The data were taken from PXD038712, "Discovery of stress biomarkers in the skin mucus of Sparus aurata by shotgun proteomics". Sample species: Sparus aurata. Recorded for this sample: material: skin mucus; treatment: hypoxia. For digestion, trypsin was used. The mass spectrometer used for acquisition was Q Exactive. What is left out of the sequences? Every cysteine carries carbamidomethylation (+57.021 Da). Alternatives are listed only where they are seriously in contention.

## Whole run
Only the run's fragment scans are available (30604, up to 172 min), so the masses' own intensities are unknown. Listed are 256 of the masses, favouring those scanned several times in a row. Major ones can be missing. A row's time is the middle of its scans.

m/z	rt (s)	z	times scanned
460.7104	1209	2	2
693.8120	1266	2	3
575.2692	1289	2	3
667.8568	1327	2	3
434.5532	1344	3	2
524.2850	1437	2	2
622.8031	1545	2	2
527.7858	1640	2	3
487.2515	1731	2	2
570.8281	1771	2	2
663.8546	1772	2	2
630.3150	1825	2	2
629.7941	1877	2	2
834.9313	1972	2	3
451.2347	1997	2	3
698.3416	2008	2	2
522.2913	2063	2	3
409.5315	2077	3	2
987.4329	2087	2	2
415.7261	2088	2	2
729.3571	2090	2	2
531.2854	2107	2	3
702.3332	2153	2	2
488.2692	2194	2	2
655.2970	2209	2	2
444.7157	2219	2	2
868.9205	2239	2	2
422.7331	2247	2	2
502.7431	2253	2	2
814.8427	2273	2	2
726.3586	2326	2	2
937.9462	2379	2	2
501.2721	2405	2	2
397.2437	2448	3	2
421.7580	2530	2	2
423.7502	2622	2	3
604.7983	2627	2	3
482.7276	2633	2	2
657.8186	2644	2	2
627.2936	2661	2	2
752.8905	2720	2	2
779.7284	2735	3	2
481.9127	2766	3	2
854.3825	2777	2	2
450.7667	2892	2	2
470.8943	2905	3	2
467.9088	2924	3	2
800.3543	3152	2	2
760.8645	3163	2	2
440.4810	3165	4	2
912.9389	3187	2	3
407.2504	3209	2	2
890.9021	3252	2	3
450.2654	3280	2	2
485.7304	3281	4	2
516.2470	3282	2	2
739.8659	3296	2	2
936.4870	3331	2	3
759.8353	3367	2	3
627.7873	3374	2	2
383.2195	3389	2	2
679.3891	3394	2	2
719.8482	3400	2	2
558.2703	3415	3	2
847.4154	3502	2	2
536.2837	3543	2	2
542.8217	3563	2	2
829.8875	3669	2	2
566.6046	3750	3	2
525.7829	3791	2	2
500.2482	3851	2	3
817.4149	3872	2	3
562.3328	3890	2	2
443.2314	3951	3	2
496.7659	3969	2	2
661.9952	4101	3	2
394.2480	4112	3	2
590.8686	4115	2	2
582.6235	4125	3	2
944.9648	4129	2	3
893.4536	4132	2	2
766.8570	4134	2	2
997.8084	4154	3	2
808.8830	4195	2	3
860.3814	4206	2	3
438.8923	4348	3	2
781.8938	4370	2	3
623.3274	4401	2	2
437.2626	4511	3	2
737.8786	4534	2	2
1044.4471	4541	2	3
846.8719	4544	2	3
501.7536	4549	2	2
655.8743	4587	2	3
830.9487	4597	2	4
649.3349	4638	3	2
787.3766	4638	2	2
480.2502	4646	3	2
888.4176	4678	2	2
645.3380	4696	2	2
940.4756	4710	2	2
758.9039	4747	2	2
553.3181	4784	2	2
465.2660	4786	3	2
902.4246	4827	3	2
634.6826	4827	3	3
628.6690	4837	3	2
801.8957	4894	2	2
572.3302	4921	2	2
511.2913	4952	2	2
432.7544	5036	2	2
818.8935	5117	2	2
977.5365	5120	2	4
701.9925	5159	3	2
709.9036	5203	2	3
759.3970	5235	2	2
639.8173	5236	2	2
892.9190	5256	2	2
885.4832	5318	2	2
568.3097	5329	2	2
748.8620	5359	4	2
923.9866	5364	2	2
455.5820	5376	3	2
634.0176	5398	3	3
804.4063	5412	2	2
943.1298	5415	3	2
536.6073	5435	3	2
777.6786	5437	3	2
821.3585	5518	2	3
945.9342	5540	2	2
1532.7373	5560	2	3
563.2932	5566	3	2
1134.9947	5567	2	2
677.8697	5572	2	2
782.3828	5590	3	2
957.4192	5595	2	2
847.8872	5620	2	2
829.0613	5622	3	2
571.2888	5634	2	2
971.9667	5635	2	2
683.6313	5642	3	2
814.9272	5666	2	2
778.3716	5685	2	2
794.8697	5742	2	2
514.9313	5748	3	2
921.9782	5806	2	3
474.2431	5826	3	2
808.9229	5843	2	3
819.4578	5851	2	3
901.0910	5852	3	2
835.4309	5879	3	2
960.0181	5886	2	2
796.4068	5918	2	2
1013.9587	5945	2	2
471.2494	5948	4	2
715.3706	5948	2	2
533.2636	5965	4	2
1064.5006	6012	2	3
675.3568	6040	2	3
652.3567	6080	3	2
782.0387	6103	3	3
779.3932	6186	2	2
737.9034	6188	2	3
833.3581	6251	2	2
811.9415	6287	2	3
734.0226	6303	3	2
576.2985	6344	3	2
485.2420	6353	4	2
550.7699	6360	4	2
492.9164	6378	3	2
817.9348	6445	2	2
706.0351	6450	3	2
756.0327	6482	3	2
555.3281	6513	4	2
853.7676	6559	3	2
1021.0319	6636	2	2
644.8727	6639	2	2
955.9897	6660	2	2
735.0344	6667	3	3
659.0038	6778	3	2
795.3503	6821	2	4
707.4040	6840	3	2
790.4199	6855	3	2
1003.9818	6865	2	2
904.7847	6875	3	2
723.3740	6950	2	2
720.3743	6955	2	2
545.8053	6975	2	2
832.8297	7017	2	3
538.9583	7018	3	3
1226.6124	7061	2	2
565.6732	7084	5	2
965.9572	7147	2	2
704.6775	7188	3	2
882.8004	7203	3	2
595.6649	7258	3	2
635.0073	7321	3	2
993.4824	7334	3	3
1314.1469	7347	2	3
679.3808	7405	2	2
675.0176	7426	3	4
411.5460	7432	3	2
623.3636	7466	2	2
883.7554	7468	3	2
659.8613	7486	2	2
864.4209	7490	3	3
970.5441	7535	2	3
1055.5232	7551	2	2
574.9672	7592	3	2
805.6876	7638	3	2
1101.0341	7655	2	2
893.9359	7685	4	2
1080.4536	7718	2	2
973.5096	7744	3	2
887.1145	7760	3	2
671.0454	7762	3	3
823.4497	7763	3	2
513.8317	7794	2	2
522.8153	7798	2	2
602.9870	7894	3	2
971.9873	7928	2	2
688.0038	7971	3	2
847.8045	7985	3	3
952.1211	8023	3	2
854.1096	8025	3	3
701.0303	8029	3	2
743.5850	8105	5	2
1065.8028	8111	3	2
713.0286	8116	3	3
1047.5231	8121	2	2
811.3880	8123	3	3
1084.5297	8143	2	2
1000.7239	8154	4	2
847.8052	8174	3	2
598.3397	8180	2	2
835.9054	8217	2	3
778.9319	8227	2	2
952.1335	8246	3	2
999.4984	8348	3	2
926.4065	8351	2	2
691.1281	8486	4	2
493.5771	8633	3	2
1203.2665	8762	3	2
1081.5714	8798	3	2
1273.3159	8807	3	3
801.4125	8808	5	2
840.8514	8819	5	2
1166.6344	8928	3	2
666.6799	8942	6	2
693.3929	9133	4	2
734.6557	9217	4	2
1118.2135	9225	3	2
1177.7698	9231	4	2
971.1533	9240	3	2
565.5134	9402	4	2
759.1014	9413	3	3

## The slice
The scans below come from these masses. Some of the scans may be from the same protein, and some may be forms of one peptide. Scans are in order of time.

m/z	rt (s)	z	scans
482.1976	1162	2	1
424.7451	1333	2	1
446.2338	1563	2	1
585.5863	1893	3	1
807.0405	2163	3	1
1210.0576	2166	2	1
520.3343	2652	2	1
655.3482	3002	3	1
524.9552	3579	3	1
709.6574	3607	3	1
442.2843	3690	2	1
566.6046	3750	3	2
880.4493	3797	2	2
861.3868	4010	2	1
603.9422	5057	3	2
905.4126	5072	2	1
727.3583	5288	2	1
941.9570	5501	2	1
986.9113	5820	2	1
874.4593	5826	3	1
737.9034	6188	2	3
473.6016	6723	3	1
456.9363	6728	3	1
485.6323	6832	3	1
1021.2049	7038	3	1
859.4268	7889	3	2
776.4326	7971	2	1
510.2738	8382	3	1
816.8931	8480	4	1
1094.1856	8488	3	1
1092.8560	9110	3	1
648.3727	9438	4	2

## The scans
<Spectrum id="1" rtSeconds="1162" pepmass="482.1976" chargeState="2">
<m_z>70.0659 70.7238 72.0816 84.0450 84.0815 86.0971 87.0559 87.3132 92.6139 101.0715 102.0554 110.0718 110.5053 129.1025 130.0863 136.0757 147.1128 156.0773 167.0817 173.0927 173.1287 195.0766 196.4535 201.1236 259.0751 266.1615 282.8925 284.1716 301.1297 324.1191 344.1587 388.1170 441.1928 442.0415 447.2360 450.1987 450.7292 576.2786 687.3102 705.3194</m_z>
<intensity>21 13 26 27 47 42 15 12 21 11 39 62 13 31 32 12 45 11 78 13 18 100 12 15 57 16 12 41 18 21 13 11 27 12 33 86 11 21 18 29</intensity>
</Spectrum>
Shortlist:
- (-17.03)-QM(+15.99)EEYHK [firm, 99%]
Source protein: Periplakin (PPL, A0A671V0I1)
Fragment annotation:
84.0450  a1
84.0815  K-NH3 immonium
101.0715  Q immonium
102.0554  E immonium
110.0718  H immonium
129.1025  y1-H2O
130.0863  y1-NH3
136.0757  Y immonium
147.1128  y1
195.0766  b2-CH4SO
259.0751  b2
266.1615  y2-H2O
284.1716  y2
324.1191  b3-CH4SO
344.1587  y5-H2O++
388.1170  b3
447.2360  y3
450.1987  precursor-CH4SO++
576.2786  y4
687.3102  y5-H2O
705.3194  y5

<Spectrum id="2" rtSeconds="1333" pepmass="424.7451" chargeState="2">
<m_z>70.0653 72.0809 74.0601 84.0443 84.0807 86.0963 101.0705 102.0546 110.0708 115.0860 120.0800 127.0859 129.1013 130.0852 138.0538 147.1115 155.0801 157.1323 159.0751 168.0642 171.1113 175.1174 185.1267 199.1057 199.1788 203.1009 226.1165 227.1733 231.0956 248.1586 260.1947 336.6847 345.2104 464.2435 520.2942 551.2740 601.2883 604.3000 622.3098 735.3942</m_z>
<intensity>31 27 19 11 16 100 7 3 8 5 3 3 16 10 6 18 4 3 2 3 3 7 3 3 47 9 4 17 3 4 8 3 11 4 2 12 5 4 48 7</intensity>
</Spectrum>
Shortlist:
- LLASSTTR [firm, 99%]
Source protein: Periplakin (PPL, A0A671V0I1)
Fragment annotation:
74.0601  T immonium
86.0963  L/I immonium
157.1323  int(LA-CO)
159.0751  int(AS)
175.1174  y1
185.1267  int(LA)
199.1788  a2
203.1009  int(TT)
227.1733  b2
464.2435  y4
551.2740  y5
604.3000  y6-H2O
622.3098  y6
735.3942  y7

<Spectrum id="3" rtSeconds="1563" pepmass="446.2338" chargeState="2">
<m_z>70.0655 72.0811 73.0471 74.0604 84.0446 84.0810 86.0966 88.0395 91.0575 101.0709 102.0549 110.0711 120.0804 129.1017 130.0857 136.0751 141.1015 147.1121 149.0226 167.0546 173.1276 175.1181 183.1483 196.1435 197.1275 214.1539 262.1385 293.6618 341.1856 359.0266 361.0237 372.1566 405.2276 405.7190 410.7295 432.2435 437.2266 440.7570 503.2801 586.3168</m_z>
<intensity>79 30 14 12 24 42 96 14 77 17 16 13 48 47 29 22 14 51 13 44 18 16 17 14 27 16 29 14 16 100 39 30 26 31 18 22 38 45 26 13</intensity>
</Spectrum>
Shortlist:
- QLM(+15.99)AGLDK [firm, 99%]
Source protein: Periplakin (PPL, A0A671V0I1)
Fragment annotation:
84.0446  Q-NH3 immonium
84.0810  K-NH3 immonium
86.0966  L/I immonium
88.0395  D immonium
101.0709  a1
129.1017  y1-H2O
130.0857  y1-NH3
147.1121  y1
214.1539  a2
262.1385  y2
372.1566  b3-NH3
432.2435  y4
437.2266  precursor-H2O++
503.2801  y5
586.3168  y6-CH4SO

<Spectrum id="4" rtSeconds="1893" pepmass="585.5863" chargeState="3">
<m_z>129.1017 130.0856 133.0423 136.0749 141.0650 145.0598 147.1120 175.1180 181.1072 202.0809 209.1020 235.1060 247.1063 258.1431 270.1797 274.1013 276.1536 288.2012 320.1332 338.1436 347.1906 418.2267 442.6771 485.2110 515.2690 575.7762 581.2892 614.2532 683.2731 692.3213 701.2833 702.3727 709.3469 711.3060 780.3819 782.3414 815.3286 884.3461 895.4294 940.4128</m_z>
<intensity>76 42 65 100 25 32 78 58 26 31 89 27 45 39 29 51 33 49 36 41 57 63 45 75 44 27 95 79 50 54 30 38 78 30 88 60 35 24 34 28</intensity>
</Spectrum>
Shortlist:
- HAEFESNCAQYAAEK [firm, 99%]
Source protein: Neurobeachin (LRBA, A0A671U652)
Fragment annotation:
129.1017  y1-H2O
130.0856  y1-NH3
133.0423  C(cam) immonium
136.0749  Y immonium
147.1120  y1
181.1072  a2
202.0809  int(SN)
209.1020  b2
235.1060  int(YA)
258.1431  y2-H2O
276.1536  y2
320.1332  b3-H2O
338.1436  b3
347.1906  y3
418.2267  y4
485.2110  b4
581.2892  y5
614.2532  b5
683.2731  b6-H2O
692.3213  y6-NH3
701.2833  b6
709.3469  y6
780.3819  y7
815.3286  b7
940.4128  y8

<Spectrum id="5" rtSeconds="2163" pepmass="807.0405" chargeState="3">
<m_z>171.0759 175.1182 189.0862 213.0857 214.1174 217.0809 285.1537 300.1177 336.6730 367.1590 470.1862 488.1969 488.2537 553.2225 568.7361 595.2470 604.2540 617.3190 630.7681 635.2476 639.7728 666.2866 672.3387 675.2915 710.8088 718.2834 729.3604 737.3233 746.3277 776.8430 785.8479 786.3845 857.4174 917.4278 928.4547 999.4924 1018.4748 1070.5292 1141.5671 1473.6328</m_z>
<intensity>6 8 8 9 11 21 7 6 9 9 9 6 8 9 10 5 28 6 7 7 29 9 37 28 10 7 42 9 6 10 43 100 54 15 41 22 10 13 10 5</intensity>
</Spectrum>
Shortlist:
- ETSSTETSQGQAAAAAAAGGPSGQQR [good, 90%]
Source protein: a variant or close relative of Neurobeachin (LRBA, A0A671U652)
Fragment annotation:
171.0759  int(TS-H2O)
175.1182  y1
189.0862  int(TS)
213.0857  b2-H2O
214.1174  int(AAA)
285.1537  int(AAAA)
300.1177  b3-H2O
336.6730  y6++
488.1969  b5-H2O
488.2537  y4
635.2476  b6
672.3387  y6
718.2834  b7-H2O
729.3604  y7
786.3845  y8
857.4174  y9
928.4547  y10
999.4924  y11
1070.5292  y12
1141.5671  y13
1473.6328  b16-H2O

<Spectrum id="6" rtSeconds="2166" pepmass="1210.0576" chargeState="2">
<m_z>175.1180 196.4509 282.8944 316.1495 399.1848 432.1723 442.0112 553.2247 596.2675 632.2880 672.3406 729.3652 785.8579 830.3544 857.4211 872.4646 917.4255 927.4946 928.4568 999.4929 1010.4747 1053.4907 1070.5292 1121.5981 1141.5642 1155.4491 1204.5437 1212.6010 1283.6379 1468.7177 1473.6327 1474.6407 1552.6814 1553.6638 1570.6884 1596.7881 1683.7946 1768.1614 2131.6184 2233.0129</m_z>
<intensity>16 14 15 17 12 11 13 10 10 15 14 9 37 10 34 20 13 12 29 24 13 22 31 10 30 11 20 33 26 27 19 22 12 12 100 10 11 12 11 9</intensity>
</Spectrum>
Same neutral mass as scan 5, in a different charge state and at about the same time. Recurring here: that scan's y1, y6, y7, y9, y10, y11, y12 and y13.
Shortlist:
- ETSSTETSQGQAAAAAAAGGPSGQQR [firm, 99%]
Source protein: a variant or close relative of Neurobeachin (LRBA, A0A671U652)
Fragment annotation:
175.1180  y1
672.3406  y6
729.3652  y7
857.4211  y9
928.4568  y10
999.4929  y11
1070.5292  y12
1141.5642  y13
1212.6010  y14
1283.6379  y15
1468.7177  y17
1473.6327  b16-H2O
1474.6407  b16-H2O 13C
1596.7881  y18
1683.7946  y19
Apparently also in the isolation window: SEVTSGATDPPGDGETGENAEQAAK, 2+, precursor 1209.53. Ions: b3 316.1495, b7 632.2880, y9 917.4255, y12 1204.5437, y16 1570.6884

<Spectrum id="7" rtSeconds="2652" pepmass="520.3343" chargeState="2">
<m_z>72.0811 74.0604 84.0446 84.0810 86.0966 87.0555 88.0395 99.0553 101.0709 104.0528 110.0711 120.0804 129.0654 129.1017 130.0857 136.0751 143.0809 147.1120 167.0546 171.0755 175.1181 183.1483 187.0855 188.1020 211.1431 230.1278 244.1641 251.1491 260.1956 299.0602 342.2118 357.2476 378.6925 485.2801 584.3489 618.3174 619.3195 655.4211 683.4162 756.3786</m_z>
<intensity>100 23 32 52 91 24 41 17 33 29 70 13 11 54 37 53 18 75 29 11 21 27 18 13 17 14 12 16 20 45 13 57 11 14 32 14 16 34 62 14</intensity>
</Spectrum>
Shortlist:
- RSLQVVPLK [firm, 99%]
Source protein: Periplakin (PPL, A0A671V0I1)
Fragment annotation:
72.0811  V immonium
84.0446  Q-NH3 immonium
84.0810  K-NH3 immonium
86.0966  L/I immonium
101.0709  Q immonium
129.1017  y1-H2O
130.0857  y1-NH3
147.1120  y1
260.1956  y2
342.2118  b6++
357.2476  y3
485.2801  b4
584.3489  b5
655.4211  a6
683.4162  b6

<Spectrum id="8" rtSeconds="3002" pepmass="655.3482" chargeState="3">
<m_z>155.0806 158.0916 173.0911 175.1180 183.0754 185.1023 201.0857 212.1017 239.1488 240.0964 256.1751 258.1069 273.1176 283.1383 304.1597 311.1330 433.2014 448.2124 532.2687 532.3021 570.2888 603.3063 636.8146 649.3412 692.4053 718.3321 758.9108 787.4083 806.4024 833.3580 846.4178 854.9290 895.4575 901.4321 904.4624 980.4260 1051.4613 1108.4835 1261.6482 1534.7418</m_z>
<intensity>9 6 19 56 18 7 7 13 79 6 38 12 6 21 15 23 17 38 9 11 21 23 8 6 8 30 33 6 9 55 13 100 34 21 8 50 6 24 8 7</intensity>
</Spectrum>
Shortlist:
- VRPPLEQSRPLQDSADR [good, 90%]
Source protein: Periplakin (PPL, A0A671V0I1)
Fragment annotation:
158.0916  y1-NH3
175.1180  y1
239.1488  b2-NH3
256.1751  b2
273.1176  y2-NH3
448.2124  y4
532.3021  b9++
570.2888  y15+++
636.8146  y11++
649.3412  precursor-H2O+++
692.4053  b6
758.9108  b13++
806.4024  y14++
846.4178  y15-NH3++
854.9290  y15++
895.4575  b16++
901.4321  y8
Apparently also in the isolation window: EAGAFDDAVEER, 2+, precursor 654.79. Ions: b2 201.0857, b3 258.1069, y2 304.1597, y3 433.2014, y4 532.2687, y5 603.3063, y6 718.3321, y7 833.3580, y8 980.4260, y9 1051.4613, y10 1108.4835

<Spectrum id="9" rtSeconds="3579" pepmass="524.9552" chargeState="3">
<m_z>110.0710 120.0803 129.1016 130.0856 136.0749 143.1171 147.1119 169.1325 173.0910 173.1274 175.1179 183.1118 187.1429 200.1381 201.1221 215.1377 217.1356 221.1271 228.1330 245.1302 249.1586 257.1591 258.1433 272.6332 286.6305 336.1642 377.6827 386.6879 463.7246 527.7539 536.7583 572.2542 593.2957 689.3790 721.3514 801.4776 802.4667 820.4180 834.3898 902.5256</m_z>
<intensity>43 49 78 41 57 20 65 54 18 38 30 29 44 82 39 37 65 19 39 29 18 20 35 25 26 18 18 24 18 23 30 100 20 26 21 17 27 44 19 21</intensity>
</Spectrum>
Shortlist:
- YRDHVTATQLIQK [firm, 99%]
Source protein: Neurobeachin (LRBA, A0A671U652)
Fragment annotation:
110.0710  H immonium
129.1016  y1-H2O
130.0856  y1-NH3
136.0749  Y immonium
147.1119  y1
257.1591  y2-H2O
258.1433  y2-NH3
286.6305  b4++
336.1642  b5++
377.6827  b6-H2O++
386.6879  b6++
463.7246  b8-H2O++
527.7539  b9-H2O++
536.7583  b9++
572.2542  b4
593.2957  b10++
801.4776  y7
902.5256  y8

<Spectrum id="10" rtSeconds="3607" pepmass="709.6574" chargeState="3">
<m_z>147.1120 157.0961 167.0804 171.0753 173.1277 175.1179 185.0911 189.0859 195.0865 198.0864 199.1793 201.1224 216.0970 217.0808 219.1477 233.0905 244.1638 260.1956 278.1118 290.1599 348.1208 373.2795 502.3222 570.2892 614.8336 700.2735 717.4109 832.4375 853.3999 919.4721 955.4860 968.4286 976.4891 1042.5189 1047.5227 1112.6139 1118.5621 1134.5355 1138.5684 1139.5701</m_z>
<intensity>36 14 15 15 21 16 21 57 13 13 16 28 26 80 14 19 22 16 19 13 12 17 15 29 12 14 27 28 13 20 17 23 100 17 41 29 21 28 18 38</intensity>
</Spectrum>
Shortlist: no reliable match

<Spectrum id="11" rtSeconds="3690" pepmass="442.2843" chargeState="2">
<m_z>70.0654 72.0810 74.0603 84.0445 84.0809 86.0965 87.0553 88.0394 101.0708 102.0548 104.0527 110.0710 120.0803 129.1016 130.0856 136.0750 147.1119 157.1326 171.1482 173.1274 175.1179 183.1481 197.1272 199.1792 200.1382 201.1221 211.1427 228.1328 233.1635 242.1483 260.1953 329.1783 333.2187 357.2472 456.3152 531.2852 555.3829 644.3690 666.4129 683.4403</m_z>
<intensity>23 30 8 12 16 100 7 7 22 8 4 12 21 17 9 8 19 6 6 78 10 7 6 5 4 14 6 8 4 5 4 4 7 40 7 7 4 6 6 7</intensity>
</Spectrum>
Compared with scan 7, this peptide measures about 156.10 Da lighter. Shared peaks include scan 7's y1, y2 and y3. Shifted by that mass: scan 7's b4 to 329.1783 (b3 here).
Shortlist:
- SLQVVPLK [firm, 99%]
Source protein: Periplakin (PPL, A0A671V0I1)
Fragment annotation:
70.0654  P immonium
72.0810  V immonium
84.0445  Q-NH3 immonium
84.0809  K-NH3 immonium
86.0965  L/I immonium
101.0708  Q immonium
129.1016  y1-H2O
130.0856  y1-NH3
147.1119  y1
173.1274  a2
183.1481  int(PL-CO)
197.1272  int(VP)
200.1382  int(QV-CO)
201.1221  b2
211.1427  int(PL)
228.1328  int(QV)
242.1483  int(LQ)
260.1953  y2
329.1783  b3
357.2472  y3
456.3152  y4
555.3829  y5
666.4129  y6-NH3
683.4403  y6

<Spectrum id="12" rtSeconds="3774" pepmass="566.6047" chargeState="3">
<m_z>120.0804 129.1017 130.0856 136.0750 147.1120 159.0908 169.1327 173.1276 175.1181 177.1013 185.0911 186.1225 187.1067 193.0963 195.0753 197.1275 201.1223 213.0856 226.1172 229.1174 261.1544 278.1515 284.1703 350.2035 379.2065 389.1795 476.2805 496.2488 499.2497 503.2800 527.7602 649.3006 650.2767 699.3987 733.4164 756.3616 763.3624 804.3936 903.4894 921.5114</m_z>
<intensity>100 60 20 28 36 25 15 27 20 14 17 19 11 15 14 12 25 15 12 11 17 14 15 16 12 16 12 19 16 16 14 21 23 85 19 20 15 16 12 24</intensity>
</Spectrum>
Shortlist:
- LQHPQAEMIEQDMK [good, 90%]
Source protein: Periplakin (PPL, A0A671V0I1)
Fragment annotation:
129.1017  y1-H2O
130.0856  y1-NH3
147.1120  y1
278.1515  y2
379.2065  b3
650.2767  y5
763.3624  y6
804.3936  b7

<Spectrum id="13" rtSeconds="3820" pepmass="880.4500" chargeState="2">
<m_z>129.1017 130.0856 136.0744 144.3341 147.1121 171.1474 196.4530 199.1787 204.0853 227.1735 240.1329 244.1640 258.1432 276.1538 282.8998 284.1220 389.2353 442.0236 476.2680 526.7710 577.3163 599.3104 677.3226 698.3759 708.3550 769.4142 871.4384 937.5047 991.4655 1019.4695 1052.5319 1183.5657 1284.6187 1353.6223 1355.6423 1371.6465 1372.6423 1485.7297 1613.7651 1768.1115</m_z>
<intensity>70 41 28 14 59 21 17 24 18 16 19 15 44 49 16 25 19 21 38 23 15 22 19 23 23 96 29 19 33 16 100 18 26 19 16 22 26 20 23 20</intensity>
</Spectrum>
Shortlist:
- LAREEVAPADMTSLEK [firm, 99%]
Source protein: Periplakin (PPL, A0A671V0I1)
Fragment annotation:
129.1017  y1-H2O
130.0856  y1-NH3
147.1121  y1
240.1329  int(APA)
258.1432  y2-H2O
276.1538  y2
284.1220  int(PAD)
389.2353  y3
476.2680  y4
526.7710  b10++
577.3163  y5
599.3104  b5
677.3226  b13-H2O++
698.3759  b6
708.3550  y6
769.4142  b7
871.4384  precursor-H2O++
937.5047  b9
991.4655  y9
1052.5319  b10
1183.5657  b11
1284.6187  b12
1353.6223  b13-H2O
1371.6465  b13
1372.6423  b13 13C
1613.7651  b15

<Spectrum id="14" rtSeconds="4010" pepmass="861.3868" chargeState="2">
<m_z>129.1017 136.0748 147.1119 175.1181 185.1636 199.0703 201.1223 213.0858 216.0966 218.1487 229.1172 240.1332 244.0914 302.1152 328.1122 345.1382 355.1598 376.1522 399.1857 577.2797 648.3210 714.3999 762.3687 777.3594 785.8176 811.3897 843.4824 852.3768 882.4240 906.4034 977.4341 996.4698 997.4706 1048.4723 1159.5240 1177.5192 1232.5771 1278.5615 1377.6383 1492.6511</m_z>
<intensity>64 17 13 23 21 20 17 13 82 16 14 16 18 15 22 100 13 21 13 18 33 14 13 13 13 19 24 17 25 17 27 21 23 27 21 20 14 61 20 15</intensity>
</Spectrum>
Shortlist: no reliable match

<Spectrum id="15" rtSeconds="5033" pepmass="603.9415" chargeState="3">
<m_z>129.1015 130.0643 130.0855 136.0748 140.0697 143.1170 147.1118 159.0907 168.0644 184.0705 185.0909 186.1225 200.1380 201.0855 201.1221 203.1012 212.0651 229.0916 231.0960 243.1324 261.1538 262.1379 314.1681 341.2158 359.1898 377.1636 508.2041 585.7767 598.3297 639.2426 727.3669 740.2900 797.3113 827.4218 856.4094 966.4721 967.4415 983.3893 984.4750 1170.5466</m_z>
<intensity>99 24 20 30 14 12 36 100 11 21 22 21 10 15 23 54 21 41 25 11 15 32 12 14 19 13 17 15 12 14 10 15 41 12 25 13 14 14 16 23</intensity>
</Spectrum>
Shortlist:
- TEGKPSINWGTMMDDK [firm, 99%]
Source protein: Periplakin (PPL, A0A671V0I1)
Fragment annotation:
129.1015  y1-H2O
130.0855  y1-NH3
147.1118  y1
159.0907  W immonium
185.0909  int(PS)
186.1225  int(GK)
201.1221  int(SI)
203.1012  a2
231.0960  b2
262.1379  y2
377.1636  y3
508.2041  y4
639.2426  y5
740.2900  y6
797.3113  y7
827.4218  b8
983.3893  y8
Apparently also in the isolation window: NNIEAVWQEESHLNK, 3+, precursor 604.30. Ions: b2 229.0916, y2 261.1538, y5 598.3297, y6 727.3669, y7 856.4094, y9 1170.5466

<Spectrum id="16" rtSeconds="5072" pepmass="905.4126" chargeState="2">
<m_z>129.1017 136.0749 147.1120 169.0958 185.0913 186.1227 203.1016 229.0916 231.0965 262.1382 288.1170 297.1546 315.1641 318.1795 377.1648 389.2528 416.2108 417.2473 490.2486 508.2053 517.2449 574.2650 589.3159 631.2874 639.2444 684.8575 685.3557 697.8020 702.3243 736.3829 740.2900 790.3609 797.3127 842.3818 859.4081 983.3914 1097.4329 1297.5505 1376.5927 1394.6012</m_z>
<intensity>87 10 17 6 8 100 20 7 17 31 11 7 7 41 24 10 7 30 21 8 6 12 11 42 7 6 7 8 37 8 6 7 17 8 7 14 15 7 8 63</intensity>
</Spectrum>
Same neutral mass as scan 15, in a different charge state. The peaks in common include that scan's y1, y2, y3, y4, y5, y6, y7 and y8.
Shortlist:
- TEGKPSINWGTMMDDK [firm, 99%]
Source protein: Periplakin (PPL, A0A671V0I1)
Fragment annotation:
129.1017  y1-H2O
147.1120  y1
203.1016  a2
231.0965  b2
262.1382  y2
288.1170  b3
297.1546  int(EGK-H2O)
315.1641  int(EGK)
377.1648  y3
416.2108  b4
508.2053  y4
639.2444  y5
697.8020  y12++
740.2900  y6
790.3609  y14++
797.3127  y7
983.3914  y8
1097.4329  y9
1297.5505  y11
1376.5927  y12-H2O
1394.6012  y12

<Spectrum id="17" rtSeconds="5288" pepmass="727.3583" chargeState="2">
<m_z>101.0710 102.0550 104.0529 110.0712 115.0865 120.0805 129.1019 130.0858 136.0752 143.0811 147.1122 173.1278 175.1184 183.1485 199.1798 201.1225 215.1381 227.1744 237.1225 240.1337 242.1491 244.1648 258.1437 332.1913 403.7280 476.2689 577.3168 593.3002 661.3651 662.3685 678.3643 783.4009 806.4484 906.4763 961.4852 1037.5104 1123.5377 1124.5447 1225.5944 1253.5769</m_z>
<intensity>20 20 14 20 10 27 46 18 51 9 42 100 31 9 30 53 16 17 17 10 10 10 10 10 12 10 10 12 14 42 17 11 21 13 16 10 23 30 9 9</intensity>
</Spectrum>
Shortlist:
- SLESMDLTTSIEK [firm, 99%]
Source protein: SKI2 subunit of superkiller complex (SKIC2, A0A671WY58)
Fragment annotation:
102.0550  E immonium
104.0529  M immonium
129.1019  y1-H2O
130.0858  y1-NH3
147.1122  y1
173.1278  a2
201.1225  b2
258.1437  y2-H2O
476.2689  y4
577.3168  y5
678.3643  y6
906.4763  y8
1037.5104  y9
1124.5447  y10
1253.5769  y11

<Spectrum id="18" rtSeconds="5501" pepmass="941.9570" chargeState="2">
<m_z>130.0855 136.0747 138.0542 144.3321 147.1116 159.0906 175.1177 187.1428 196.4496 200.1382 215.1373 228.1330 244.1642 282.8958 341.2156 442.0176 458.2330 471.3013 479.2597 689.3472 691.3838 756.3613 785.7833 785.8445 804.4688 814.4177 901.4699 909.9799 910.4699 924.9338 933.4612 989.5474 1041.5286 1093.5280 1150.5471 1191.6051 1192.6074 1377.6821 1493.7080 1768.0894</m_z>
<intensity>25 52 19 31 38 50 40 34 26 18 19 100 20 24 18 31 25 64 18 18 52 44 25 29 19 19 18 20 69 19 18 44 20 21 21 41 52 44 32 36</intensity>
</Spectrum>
Shortlist:
- LNYDWSDANLGYPARK [firm, 99%]
Source protein: Periplakin (PPL, A0A671V0I1)
Fragment annotation:
130.0855  y1-NH3
136.0747  Y immonium
147.1116  y1
159.0906  W immonium
200.1382  a2
228.1330  b2
471.3013  y4
689.3472  y12++
691.3838  y6
804.4688  y7
989.5474  y9
1191.6051  y11
1192.6074  y11 13C
1377.6821  y12

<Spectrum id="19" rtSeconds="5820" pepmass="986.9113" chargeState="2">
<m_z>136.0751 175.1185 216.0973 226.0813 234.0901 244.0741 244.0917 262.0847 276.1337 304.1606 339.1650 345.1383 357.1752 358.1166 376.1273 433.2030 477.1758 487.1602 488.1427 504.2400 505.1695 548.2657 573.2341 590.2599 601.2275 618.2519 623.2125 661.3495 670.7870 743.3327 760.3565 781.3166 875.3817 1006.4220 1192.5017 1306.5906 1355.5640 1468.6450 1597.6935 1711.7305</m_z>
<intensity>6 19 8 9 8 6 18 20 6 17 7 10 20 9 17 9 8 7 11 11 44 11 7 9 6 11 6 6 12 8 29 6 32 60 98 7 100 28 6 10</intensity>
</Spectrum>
Shortlist:
- CTNELYWMDQQAEER [firm, 99%]
Source protein: Periplakin (PPL, A0A671V0I1)
Fragment annotation:
136.0751  Y immonium
175.1185  y1
216.0973  int(TN)
226.0813  int(NE-H2O)
234.0901  a2
244.0741  b2-H2O
244.0917  int(NE)
262.0847  b2
304.1606  y2
339.1650  int(NEL-H2O)
345.1383  int(TNE)
357.1752  int(NEL)
358.1166  b3-H2O
376.1273  b3
433.2030  y3
477.1758  a4
487.1602  b4-H2O
488.1427  b4-NH3
504.2400  y4
505.1695  b4
590.2599  a5
601.2275  b5-NH3
618.2519  b5
743.3327  y6-NH3
760.3565  y6
781.3166  b6
875.3817  y7
1006.4220  y8
1192.5017  y9
1355.5640  y10
1468.6450  y11
1597.6935  y12
1711.7305  y13

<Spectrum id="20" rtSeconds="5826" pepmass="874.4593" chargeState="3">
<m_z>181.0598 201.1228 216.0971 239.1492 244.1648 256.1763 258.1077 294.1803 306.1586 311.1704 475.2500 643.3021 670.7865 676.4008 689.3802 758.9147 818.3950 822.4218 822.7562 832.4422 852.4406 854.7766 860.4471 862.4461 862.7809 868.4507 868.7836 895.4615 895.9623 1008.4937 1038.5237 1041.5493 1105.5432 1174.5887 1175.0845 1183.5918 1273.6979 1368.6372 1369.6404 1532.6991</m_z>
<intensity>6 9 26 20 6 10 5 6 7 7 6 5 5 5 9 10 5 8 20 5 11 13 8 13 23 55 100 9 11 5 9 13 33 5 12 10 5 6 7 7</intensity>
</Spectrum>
Relative to scan 8, this peptide measures about 657.33 Da heavier. Recurring here: that scan's b2, b13++ and b16++. Shifted by that mass, divided by the ion's charge: scan 8's y1 to 832.4422 (y6 here), y4 to 1105.5432 (y9 here), y15++ to 1183.5918 (y20++ here).
Shortlist:
- VRPPLEQSRPLQDSADRLQEMR [tentative, 60%]
Source protein: Periplakin (PPL, A0A671V0I1), if the peptide is right
Fragment annotation:
216.0971  int(QS)
239.1492  b2-NH3
256.1763  b2
258.1077  int(EQ)
306.1586  y2
758.9147  b13++
832.4422  y6
868.4507  precursor-H2O+++
868.7836  precursor-NH3+++
895.4615  b16++
895.9623  b16++ 13C
1105.5432  y9
1174.5887  y20-H2O++
1175.0845  y20-NH3++
1183.5918  y20++

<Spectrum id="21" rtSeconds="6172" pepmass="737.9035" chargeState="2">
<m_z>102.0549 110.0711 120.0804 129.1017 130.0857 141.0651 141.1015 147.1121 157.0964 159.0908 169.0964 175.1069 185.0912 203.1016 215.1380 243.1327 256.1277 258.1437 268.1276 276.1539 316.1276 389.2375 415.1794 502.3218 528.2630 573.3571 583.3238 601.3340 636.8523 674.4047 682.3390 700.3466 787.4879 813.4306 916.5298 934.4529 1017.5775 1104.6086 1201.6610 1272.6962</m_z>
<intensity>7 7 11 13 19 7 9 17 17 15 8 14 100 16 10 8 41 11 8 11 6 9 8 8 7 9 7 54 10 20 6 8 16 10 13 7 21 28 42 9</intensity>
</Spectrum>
Shortlist:
- TTAPSTELTALIEK [firm, 99%]
Source protein: Periplakin (PPL, A0A671V0I1)
Fragment annotation:
102.0549  E immonium
129.1017  y1-H2O
130.0857  y1-NH3
141.1015  int(AP-CO)
147.1121  y1
169.0964  int(AP)
175.1069  a2
185.0912  b2-H2O
203.1016  b2
215.1380  int(LT)
243.1327  int(EL)
256.1277  b3-H2O
258.1437  y2-H2O
276.1539  y2
389.2375  y3
415.1794  int(PSTE)
502.3218  y4
528.2630  int(PSTEL)
573.3571  y5
601.3340  y11++
636.8523  y12++
674.4047  y6
787.4879  y7
916.5298  y8
1017.5775  y9
1104.6086  y10
1201.6610  y11
1272.6962  y12

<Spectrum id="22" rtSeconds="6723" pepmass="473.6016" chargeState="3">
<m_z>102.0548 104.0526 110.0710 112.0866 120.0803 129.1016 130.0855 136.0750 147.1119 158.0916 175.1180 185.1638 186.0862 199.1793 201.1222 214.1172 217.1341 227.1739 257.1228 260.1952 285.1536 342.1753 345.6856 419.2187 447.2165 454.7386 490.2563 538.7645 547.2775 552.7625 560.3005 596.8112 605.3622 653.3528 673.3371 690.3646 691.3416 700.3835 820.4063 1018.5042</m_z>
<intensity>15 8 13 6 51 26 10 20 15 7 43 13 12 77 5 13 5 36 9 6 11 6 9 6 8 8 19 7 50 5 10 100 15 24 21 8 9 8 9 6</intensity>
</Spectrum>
Shortlist:
- LLVNAAFPFRDR [firm, 99%]
Source protein: Maestro heat-like repeat family member 1 (mroh1, A0A671WT89)
Fragment annotation:
112.0866  R-NH3 immonium
120.0803  F immonium
158.0916  y1-NH3
175.1180  y1
186.0862  int(NA)
199.1793  a2
214.1172  int(VN)
227.1739  b2
257.1228  int(NAA)
285.1536  int(VNA)
345.6856  y5++
419.2187  y6++
454.7386  y7++
490.2563  y8++
538.7645  y9-NH3++
547.2775  y9++
596.8112  y10++
653.3528  y11++
673.3371  y5-NH3
690.3646  y5
820.4063  y6-NH3

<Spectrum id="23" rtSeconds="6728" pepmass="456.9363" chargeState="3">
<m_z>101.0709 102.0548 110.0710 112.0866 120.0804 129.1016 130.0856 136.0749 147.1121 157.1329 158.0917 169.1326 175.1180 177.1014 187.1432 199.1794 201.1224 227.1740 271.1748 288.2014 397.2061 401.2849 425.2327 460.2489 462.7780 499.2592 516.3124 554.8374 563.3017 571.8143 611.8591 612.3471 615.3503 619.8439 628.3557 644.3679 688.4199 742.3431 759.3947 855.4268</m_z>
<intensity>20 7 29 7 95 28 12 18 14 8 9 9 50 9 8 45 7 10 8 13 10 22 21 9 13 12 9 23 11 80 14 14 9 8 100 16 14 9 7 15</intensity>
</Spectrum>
Shortlist:
- ILNRIDQDILR [firm, 99%]
Source protein: Maestro heat-like repeat family member 1 (mroh1, A0A671WT89)
Fragment annotation:
101.0709  Q immonium
112.0866  R-NH3 immonium
158.0917  y1-NH3
175.1180  y1
199.1794  a2
227.1740  b2
271.1748  y2-NH3
288.2014  y2
401.2849  y3
499.2592  int(NRID)
516.3124  y4
563.3017  y9-NH3++
571.8143  y9++
619.8439  y10-NH3++
628.3557  y10++
644.3679  y5
759.3947  y6

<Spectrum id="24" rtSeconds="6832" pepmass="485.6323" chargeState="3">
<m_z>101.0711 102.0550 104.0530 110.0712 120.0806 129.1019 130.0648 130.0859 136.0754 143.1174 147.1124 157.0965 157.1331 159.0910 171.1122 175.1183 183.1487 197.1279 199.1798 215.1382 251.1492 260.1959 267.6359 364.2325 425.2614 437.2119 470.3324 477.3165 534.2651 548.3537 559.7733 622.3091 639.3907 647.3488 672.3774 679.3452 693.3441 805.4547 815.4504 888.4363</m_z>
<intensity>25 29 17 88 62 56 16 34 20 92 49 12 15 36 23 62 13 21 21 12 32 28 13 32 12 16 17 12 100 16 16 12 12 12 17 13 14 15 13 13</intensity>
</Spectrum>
Shortlist:
- GIAVHHSGILPILK [good, 90%]
Source protein: SKI2 subunit of superkiller complex (SKIC2, A0A671WY58)
Fragment annotation:
110.0712  H immonium
129.1019  y1-H2O
130.0859  y1-NH3
143.1174  a2
147.1124  y1
171.1122  b2
260.1959  y2
470.3324  y4
Apparently also in the isolation window: LHLIAQELPFDR, 3+, precursor 484.61. Ions: y1 175.1183, b2 251.1492, b3 364.2325, y3 437.2119, b4 477.3165, y4 534.2651, b5 548.3537, y5 647.3488, b7 805.4547

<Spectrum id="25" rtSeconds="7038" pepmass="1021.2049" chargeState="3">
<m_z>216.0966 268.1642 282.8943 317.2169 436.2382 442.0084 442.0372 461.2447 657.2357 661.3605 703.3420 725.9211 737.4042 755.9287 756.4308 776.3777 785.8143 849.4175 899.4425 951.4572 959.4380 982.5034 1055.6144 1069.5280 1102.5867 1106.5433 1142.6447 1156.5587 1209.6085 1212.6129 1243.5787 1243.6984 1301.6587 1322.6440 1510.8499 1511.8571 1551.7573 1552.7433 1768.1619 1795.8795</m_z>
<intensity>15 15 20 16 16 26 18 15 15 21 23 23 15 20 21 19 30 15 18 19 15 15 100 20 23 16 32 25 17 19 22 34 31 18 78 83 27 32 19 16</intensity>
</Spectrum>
Shortlist:
- FPSNSPVTHVAANTQPGLTSPAIITVTANR [tentative, 60%]
Source protein: Neurobeachin (LRBA, A0A671U652), if the peptide is right
Fragment annotation:
268.1642  int(PGL)
461.2447  y4
661.3605  y6
703.3420  b14-H2O++
755.9287  y15++
756.4308  y7-H2O
776.3777  b15++
1055.6144  y10
1142.6447  y11
1243.6984  y12
1322.6440  b13
1510.8499  y15
1511.8571  y15 13C
1551.7573  b15

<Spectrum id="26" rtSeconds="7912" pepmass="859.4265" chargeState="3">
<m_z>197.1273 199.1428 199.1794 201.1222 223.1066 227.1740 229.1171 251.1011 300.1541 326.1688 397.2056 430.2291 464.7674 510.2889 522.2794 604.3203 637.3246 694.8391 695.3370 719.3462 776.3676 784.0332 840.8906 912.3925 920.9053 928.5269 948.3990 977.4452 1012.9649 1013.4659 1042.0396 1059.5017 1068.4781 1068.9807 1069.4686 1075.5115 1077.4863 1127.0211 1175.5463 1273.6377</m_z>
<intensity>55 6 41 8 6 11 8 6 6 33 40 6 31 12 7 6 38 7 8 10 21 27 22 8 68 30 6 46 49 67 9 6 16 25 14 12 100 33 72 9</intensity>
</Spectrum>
Shortlist:
- LLPVEALCEYDTEDGQILRGER [firm, 99%]
Source protein: Periplakin (PPL, A0A671V0I1)
Fragment annotation:
197.1273  int(PV)
199.1794  a2
201.1222  int(VE-CO)
227.1740  b2
229.1171  int(VE)
300.1541  int(VEA)
326.1688  int(PVE)
397.2056  int(PVEA)
464.7674  y8++
510.2889  int(PVEAL)
522.2794  y9++
637.3246  y11++
694.8391  y12++
695.3370  y12++ 13C
776.3676  y13++
784.0332  y20+++
840.8906  y14++
912.3925  y15-NH3++
920.9053  y15++
928.5269  y8
977.4452  y16++
1012.9649  y17++
1013.4659  y17++ 13C
1068.4781  y18-H2O++
1068.9807  y18-NH3++
1077.4863  y18++
1127.0211  y19++
1175.5463  y20++
1273.6377  y11

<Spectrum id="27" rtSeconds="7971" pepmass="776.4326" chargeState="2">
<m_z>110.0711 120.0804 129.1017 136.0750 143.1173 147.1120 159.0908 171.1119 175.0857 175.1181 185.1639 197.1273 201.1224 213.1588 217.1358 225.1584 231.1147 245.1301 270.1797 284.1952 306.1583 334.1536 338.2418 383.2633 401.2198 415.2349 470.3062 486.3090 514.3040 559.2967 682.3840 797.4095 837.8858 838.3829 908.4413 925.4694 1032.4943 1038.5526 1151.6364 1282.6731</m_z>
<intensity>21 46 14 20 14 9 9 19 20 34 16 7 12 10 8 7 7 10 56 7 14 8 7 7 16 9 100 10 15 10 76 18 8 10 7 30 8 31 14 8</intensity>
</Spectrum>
Shortlist:
- GLVMLLQDPDPVVR [firm, 99%]
Source protein: Maestro heat-like repeat family member 1 (mroh1, A0A671WT89)
Fragment annotation:
143.1173  a2
171.1119  b2
175.1181  y1
185.1639  int(LV-CO)
197.1273  int(PV)
213.1588  int(LV)
217.1358  int(ML-CO)
231.1147  int(VM)
245.1301  int(ML)
270.1797  b3
401.2198  b4
470.3062  y4
486.3090  a5
514.3040  b5
682.3840  y6
797.4095  y7
908.4413  y8-NH3
925.4694  y8
1038.5526  y9
1151.6364  y10
1282.6731  y11

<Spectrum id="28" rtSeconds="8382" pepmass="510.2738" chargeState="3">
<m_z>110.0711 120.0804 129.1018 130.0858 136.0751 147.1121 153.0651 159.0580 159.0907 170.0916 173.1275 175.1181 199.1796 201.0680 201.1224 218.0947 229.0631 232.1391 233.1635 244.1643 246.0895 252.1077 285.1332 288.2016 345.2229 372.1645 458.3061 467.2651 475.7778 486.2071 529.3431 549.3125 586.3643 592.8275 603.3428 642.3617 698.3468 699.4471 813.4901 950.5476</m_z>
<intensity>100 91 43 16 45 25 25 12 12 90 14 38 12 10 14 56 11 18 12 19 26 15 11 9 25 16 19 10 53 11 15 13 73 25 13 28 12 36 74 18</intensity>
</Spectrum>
Shortlist:
- NMVSFHNLGALLGR [firm, 99%]
Source protein: Maestro heat-like repeat family member 1 (mroh1, A0A671WT89)
Fragment annotation:
110.0711  H immonium
120.0804  F immonium
175.1181  y1
218.0947  a2
229.0631  b2-NH3
232.1391  y2
246.0895  b2
252.1077  int(HN)
285.1332  int(FH)
345.2229  y3
372.1645  int(SFH)
458.3061  y4
467.2651  y9-NH3++
475.7778  y9++
486.2071  int(SFHN)
529.3431  y5
549.3125  y10++
586.3643  y6
592.8275  y11++
642.3617  y12++
699.4471  y7
813.4901  y8
950.5476  y9

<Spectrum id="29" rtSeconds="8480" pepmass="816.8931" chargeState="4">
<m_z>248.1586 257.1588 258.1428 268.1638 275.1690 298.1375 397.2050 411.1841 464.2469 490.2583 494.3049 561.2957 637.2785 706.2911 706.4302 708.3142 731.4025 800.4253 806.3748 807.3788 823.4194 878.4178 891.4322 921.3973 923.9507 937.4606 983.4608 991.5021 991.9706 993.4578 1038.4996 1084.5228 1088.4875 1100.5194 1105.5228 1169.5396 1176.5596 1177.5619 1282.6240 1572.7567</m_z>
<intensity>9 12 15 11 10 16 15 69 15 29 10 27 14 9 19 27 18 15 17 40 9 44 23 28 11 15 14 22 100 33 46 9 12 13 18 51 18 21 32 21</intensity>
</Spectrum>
Shortlist:
- KYTAPAVCFMIPPTDPEAVAIADNMASQQK [good, 90%]
Source protein: Periplakin (PPL, A0A671V0I1)
Fragment annotation:
257.1588  y2-H2O
258.1428  y2-NH3
268.1638  int(PAV)
275.1690  y2
298.1375  int(PEA)
397.2050  int(PEAV)
411.1841  int(PPTD)
464.2469  b4
490.2583  y4
561.2957  b5
637.2785  int(PPTDPE)
731.4025  b7
806.3748  y7
891.4322  b8
921.3973  y8
983.4608  y19-NH3++
991.9706  y19++
1038.4996  b9
1088.4875  y10-NH3
1105.5228  y10
1169.5396  b10
1176.5596  y11
1177.5619  y11 13C
1282.6240  b11
1572.7567  y15

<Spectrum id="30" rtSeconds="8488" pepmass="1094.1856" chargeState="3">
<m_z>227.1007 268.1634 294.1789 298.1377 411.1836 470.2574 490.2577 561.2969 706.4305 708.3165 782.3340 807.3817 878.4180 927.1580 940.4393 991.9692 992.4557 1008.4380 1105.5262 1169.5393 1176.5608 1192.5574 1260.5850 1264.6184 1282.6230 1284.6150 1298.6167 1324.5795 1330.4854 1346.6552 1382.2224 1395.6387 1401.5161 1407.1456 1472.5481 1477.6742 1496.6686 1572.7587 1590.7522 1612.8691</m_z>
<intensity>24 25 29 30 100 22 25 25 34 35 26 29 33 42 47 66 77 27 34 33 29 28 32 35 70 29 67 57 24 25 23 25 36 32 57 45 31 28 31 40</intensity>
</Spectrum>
Compared with scan 29, the neutral mass is about 15.99 Da heavier. Recurring here: that scan's b5, y4, y10, y11, y15 and y19++. Shifted by that mass: scan 29's b11 to 1298.6167.
Shortlist:
- KYTAPAVCFM(+15.99)IPPTDPEAVAIADNMASQQK [good, 90%]
Source protein: Periplakin (PPL, A0A671V0I1)
Fragment annotation:
268.1634  int(PAV)
298.1377  int(PEA)
411.1836  int(PPTD)
490.2577  y4
561.2969  b5
991.9692  y19++
1105.5262  y10
1176.5608  y11
1298.6167  b11
1346.6552  y13
1572.7587  y15

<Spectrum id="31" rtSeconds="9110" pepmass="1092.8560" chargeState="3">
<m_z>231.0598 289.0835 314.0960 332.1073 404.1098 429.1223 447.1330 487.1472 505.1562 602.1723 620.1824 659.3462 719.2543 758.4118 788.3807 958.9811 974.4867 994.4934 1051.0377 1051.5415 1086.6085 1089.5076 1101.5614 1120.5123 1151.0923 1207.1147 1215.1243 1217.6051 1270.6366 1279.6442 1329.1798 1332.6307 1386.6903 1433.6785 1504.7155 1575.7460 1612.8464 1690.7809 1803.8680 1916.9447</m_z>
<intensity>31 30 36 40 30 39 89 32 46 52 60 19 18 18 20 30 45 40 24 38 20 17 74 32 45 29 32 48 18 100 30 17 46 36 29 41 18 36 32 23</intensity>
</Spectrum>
Shortlist:
- (+42.01)-MDDTDVEQVTLALLDAATDKDSEVQEQVR [firm, 99%]
Source protein: Maestro heat-like repeat family member 1 (mroh1, A0A671WT89)
Fragment annotation:
231.0598  int(DD)
289.0835  b2
314.0960  int(DDT-H2O)
332.1073  int(DDT)
404.1098  b3
447.1330  int(DDTD)
487.1472  b4-H2O
505.1562  b4
602.1723  b5-H2O
620.1824  b5
659.3462  y5
719.2543  b6
758.4118  y6
788.3807  y14++
958.9811  y17++
974.4867  y8
994.4934  y18++
1051.0377  y19++
1051.5415  y19++ 13C
1089.5076  y9
1101.5614  y20++
1151.0923  y21++
1215.1243  y22++
1217.6051  y10
1270.6366  y23-H2O++
1279.6442  y23++
1329.1798  y24++
1332.6307  y11
1386.6903  y25++
1433.6785  y12
1504.7155  y13
1575.7460  y14
1690.7809  y15
1803.8680  y16
1916.9447  y17

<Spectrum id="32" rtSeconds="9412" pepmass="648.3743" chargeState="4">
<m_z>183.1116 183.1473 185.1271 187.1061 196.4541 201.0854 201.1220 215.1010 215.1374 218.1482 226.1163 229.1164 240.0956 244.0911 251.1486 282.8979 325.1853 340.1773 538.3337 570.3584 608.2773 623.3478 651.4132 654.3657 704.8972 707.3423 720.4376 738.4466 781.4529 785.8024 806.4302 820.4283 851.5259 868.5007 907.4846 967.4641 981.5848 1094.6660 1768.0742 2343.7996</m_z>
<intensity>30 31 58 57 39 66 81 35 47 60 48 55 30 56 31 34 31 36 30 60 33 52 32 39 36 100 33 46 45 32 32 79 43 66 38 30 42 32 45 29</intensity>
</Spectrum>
Shortlist:
- DQIHNVLVSLLLHLVDPNPQVVK [good, 90%]
Source protein: Maestro heat-like repeat family member 1 (mroh1, A0A671WT89)
Fragment annotation:
244.0911  b2
325.1853  int(PQV)
570.3584  y5
608.2773  b5
623.3478  y11++
707.3423  b6
781.4529  y7
820.4283  b7

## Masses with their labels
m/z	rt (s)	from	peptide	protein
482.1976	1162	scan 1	(-17.03)-QM(+15.99)EEYHK	PPL
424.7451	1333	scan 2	LLASSTTR	PPL
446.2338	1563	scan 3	QLM(+15.99)AGLDK	PPL
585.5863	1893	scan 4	HAEFESNCAQYAAEK	LRBA
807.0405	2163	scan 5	ETSSTETSQGQAAAAAAAGGPSGQQR	a variant or close relative of LRBA
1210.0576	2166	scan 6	ETSSTETSQGQAAAAAAAGGPSGQQR	a variant or close relative of LRBA
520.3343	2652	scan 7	RSLQVVPLK	PPL
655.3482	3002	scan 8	VRPPLEQSRPLQDSADR	PPL
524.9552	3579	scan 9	YRDHVTATQLIQK	LRBA
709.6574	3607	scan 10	unknown	-
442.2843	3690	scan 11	SLQVVPLK	PPL
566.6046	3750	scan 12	LQHPQAEMIEQDMK	PPL
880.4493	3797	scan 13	LAREEVAPADMTSLEK	PPL
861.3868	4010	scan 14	unknown	-
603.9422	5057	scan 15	TEGKPSINWGTMMDDK	PPL
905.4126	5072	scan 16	TEGKPSINWGTMMDDK	PPL
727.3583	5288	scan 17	SLESMDLTTSIEK	SKIC2
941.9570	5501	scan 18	LNYDWSDANLGYPARK	PPL
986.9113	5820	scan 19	CTNELYWMDQQAEER	PPL
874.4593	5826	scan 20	VRPPLEQSRPLQDSADRLQEMR (uncertain)	PPL, if the peptide is right
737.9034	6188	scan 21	TTAPSTELTALIEK	PPL
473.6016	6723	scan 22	LLVNAAFPFRDR	mroh1
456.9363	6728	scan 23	ILNRIDQDILR	mroh1
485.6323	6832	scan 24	GIAVHHSGILPILK	SKIC2
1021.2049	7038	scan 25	FPSNSPVTHVAANTQPGLTSPAIITVTANR (uncertain)	LRBA, if the peptide is right
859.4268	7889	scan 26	LLPVEALCEYDTEDGQILRGER	PPL
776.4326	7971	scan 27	GLVMLLQDPDPVVR	mroh1
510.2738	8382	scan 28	NMVSFHNLGALLGR	mroh1
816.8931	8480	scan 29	KYTAPAVCFMIPPTDPEAVAIADNMASQQK	PPL
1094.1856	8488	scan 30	KYTAPAVCFM(+15.99)IPPTDPEAVAIADNMASQQK	PPL
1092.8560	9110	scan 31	(+42.01)-MDDTDVEQVTLALLDAATDKDSEVQEQVR	mroh1
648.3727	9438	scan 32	DQIHNVLVSLLLHLVDPNPQVVK	mroh1

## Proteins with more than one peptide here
- Scans 1, 2, 3, 7, 8, 11, 12, 13, 15, 16, 18, 19, 21, 26, 29 and 30: 14 peptides of Periplakin (PPL, A0A671V0I1). These scans cover residues 16-29, 91-104, 126-141, 197-204, 218-248, 314-320, 380-388, 397-418, 438-467, 506-513, 529-545 and 635-650 of its 1758 residues. Scan 20 may belong here too.
- Scans 4, 5, 6 and 9: 3 peptides of Neurobeachin (LRBA, A0A671U652) or of its close relatives. Scan 25 may belong here too.
- Scans 17 and 24: 2 peptides of SKI2 subunit of superkiller complex (SKIC2, A0A671WY58). These scans cover residues 611-623 and 657-670 of its 1266 residues.
- Scans 22, 23, 27, 28, 31 and 32: 6 peptides of Maestro heat-like repeat family member 1 (mroh1, A0A671WT89). These scans cover residues 1-29, 543-554, 756-766, 967-980, 1488-1510 and 1612-1625 of its 1636 residues.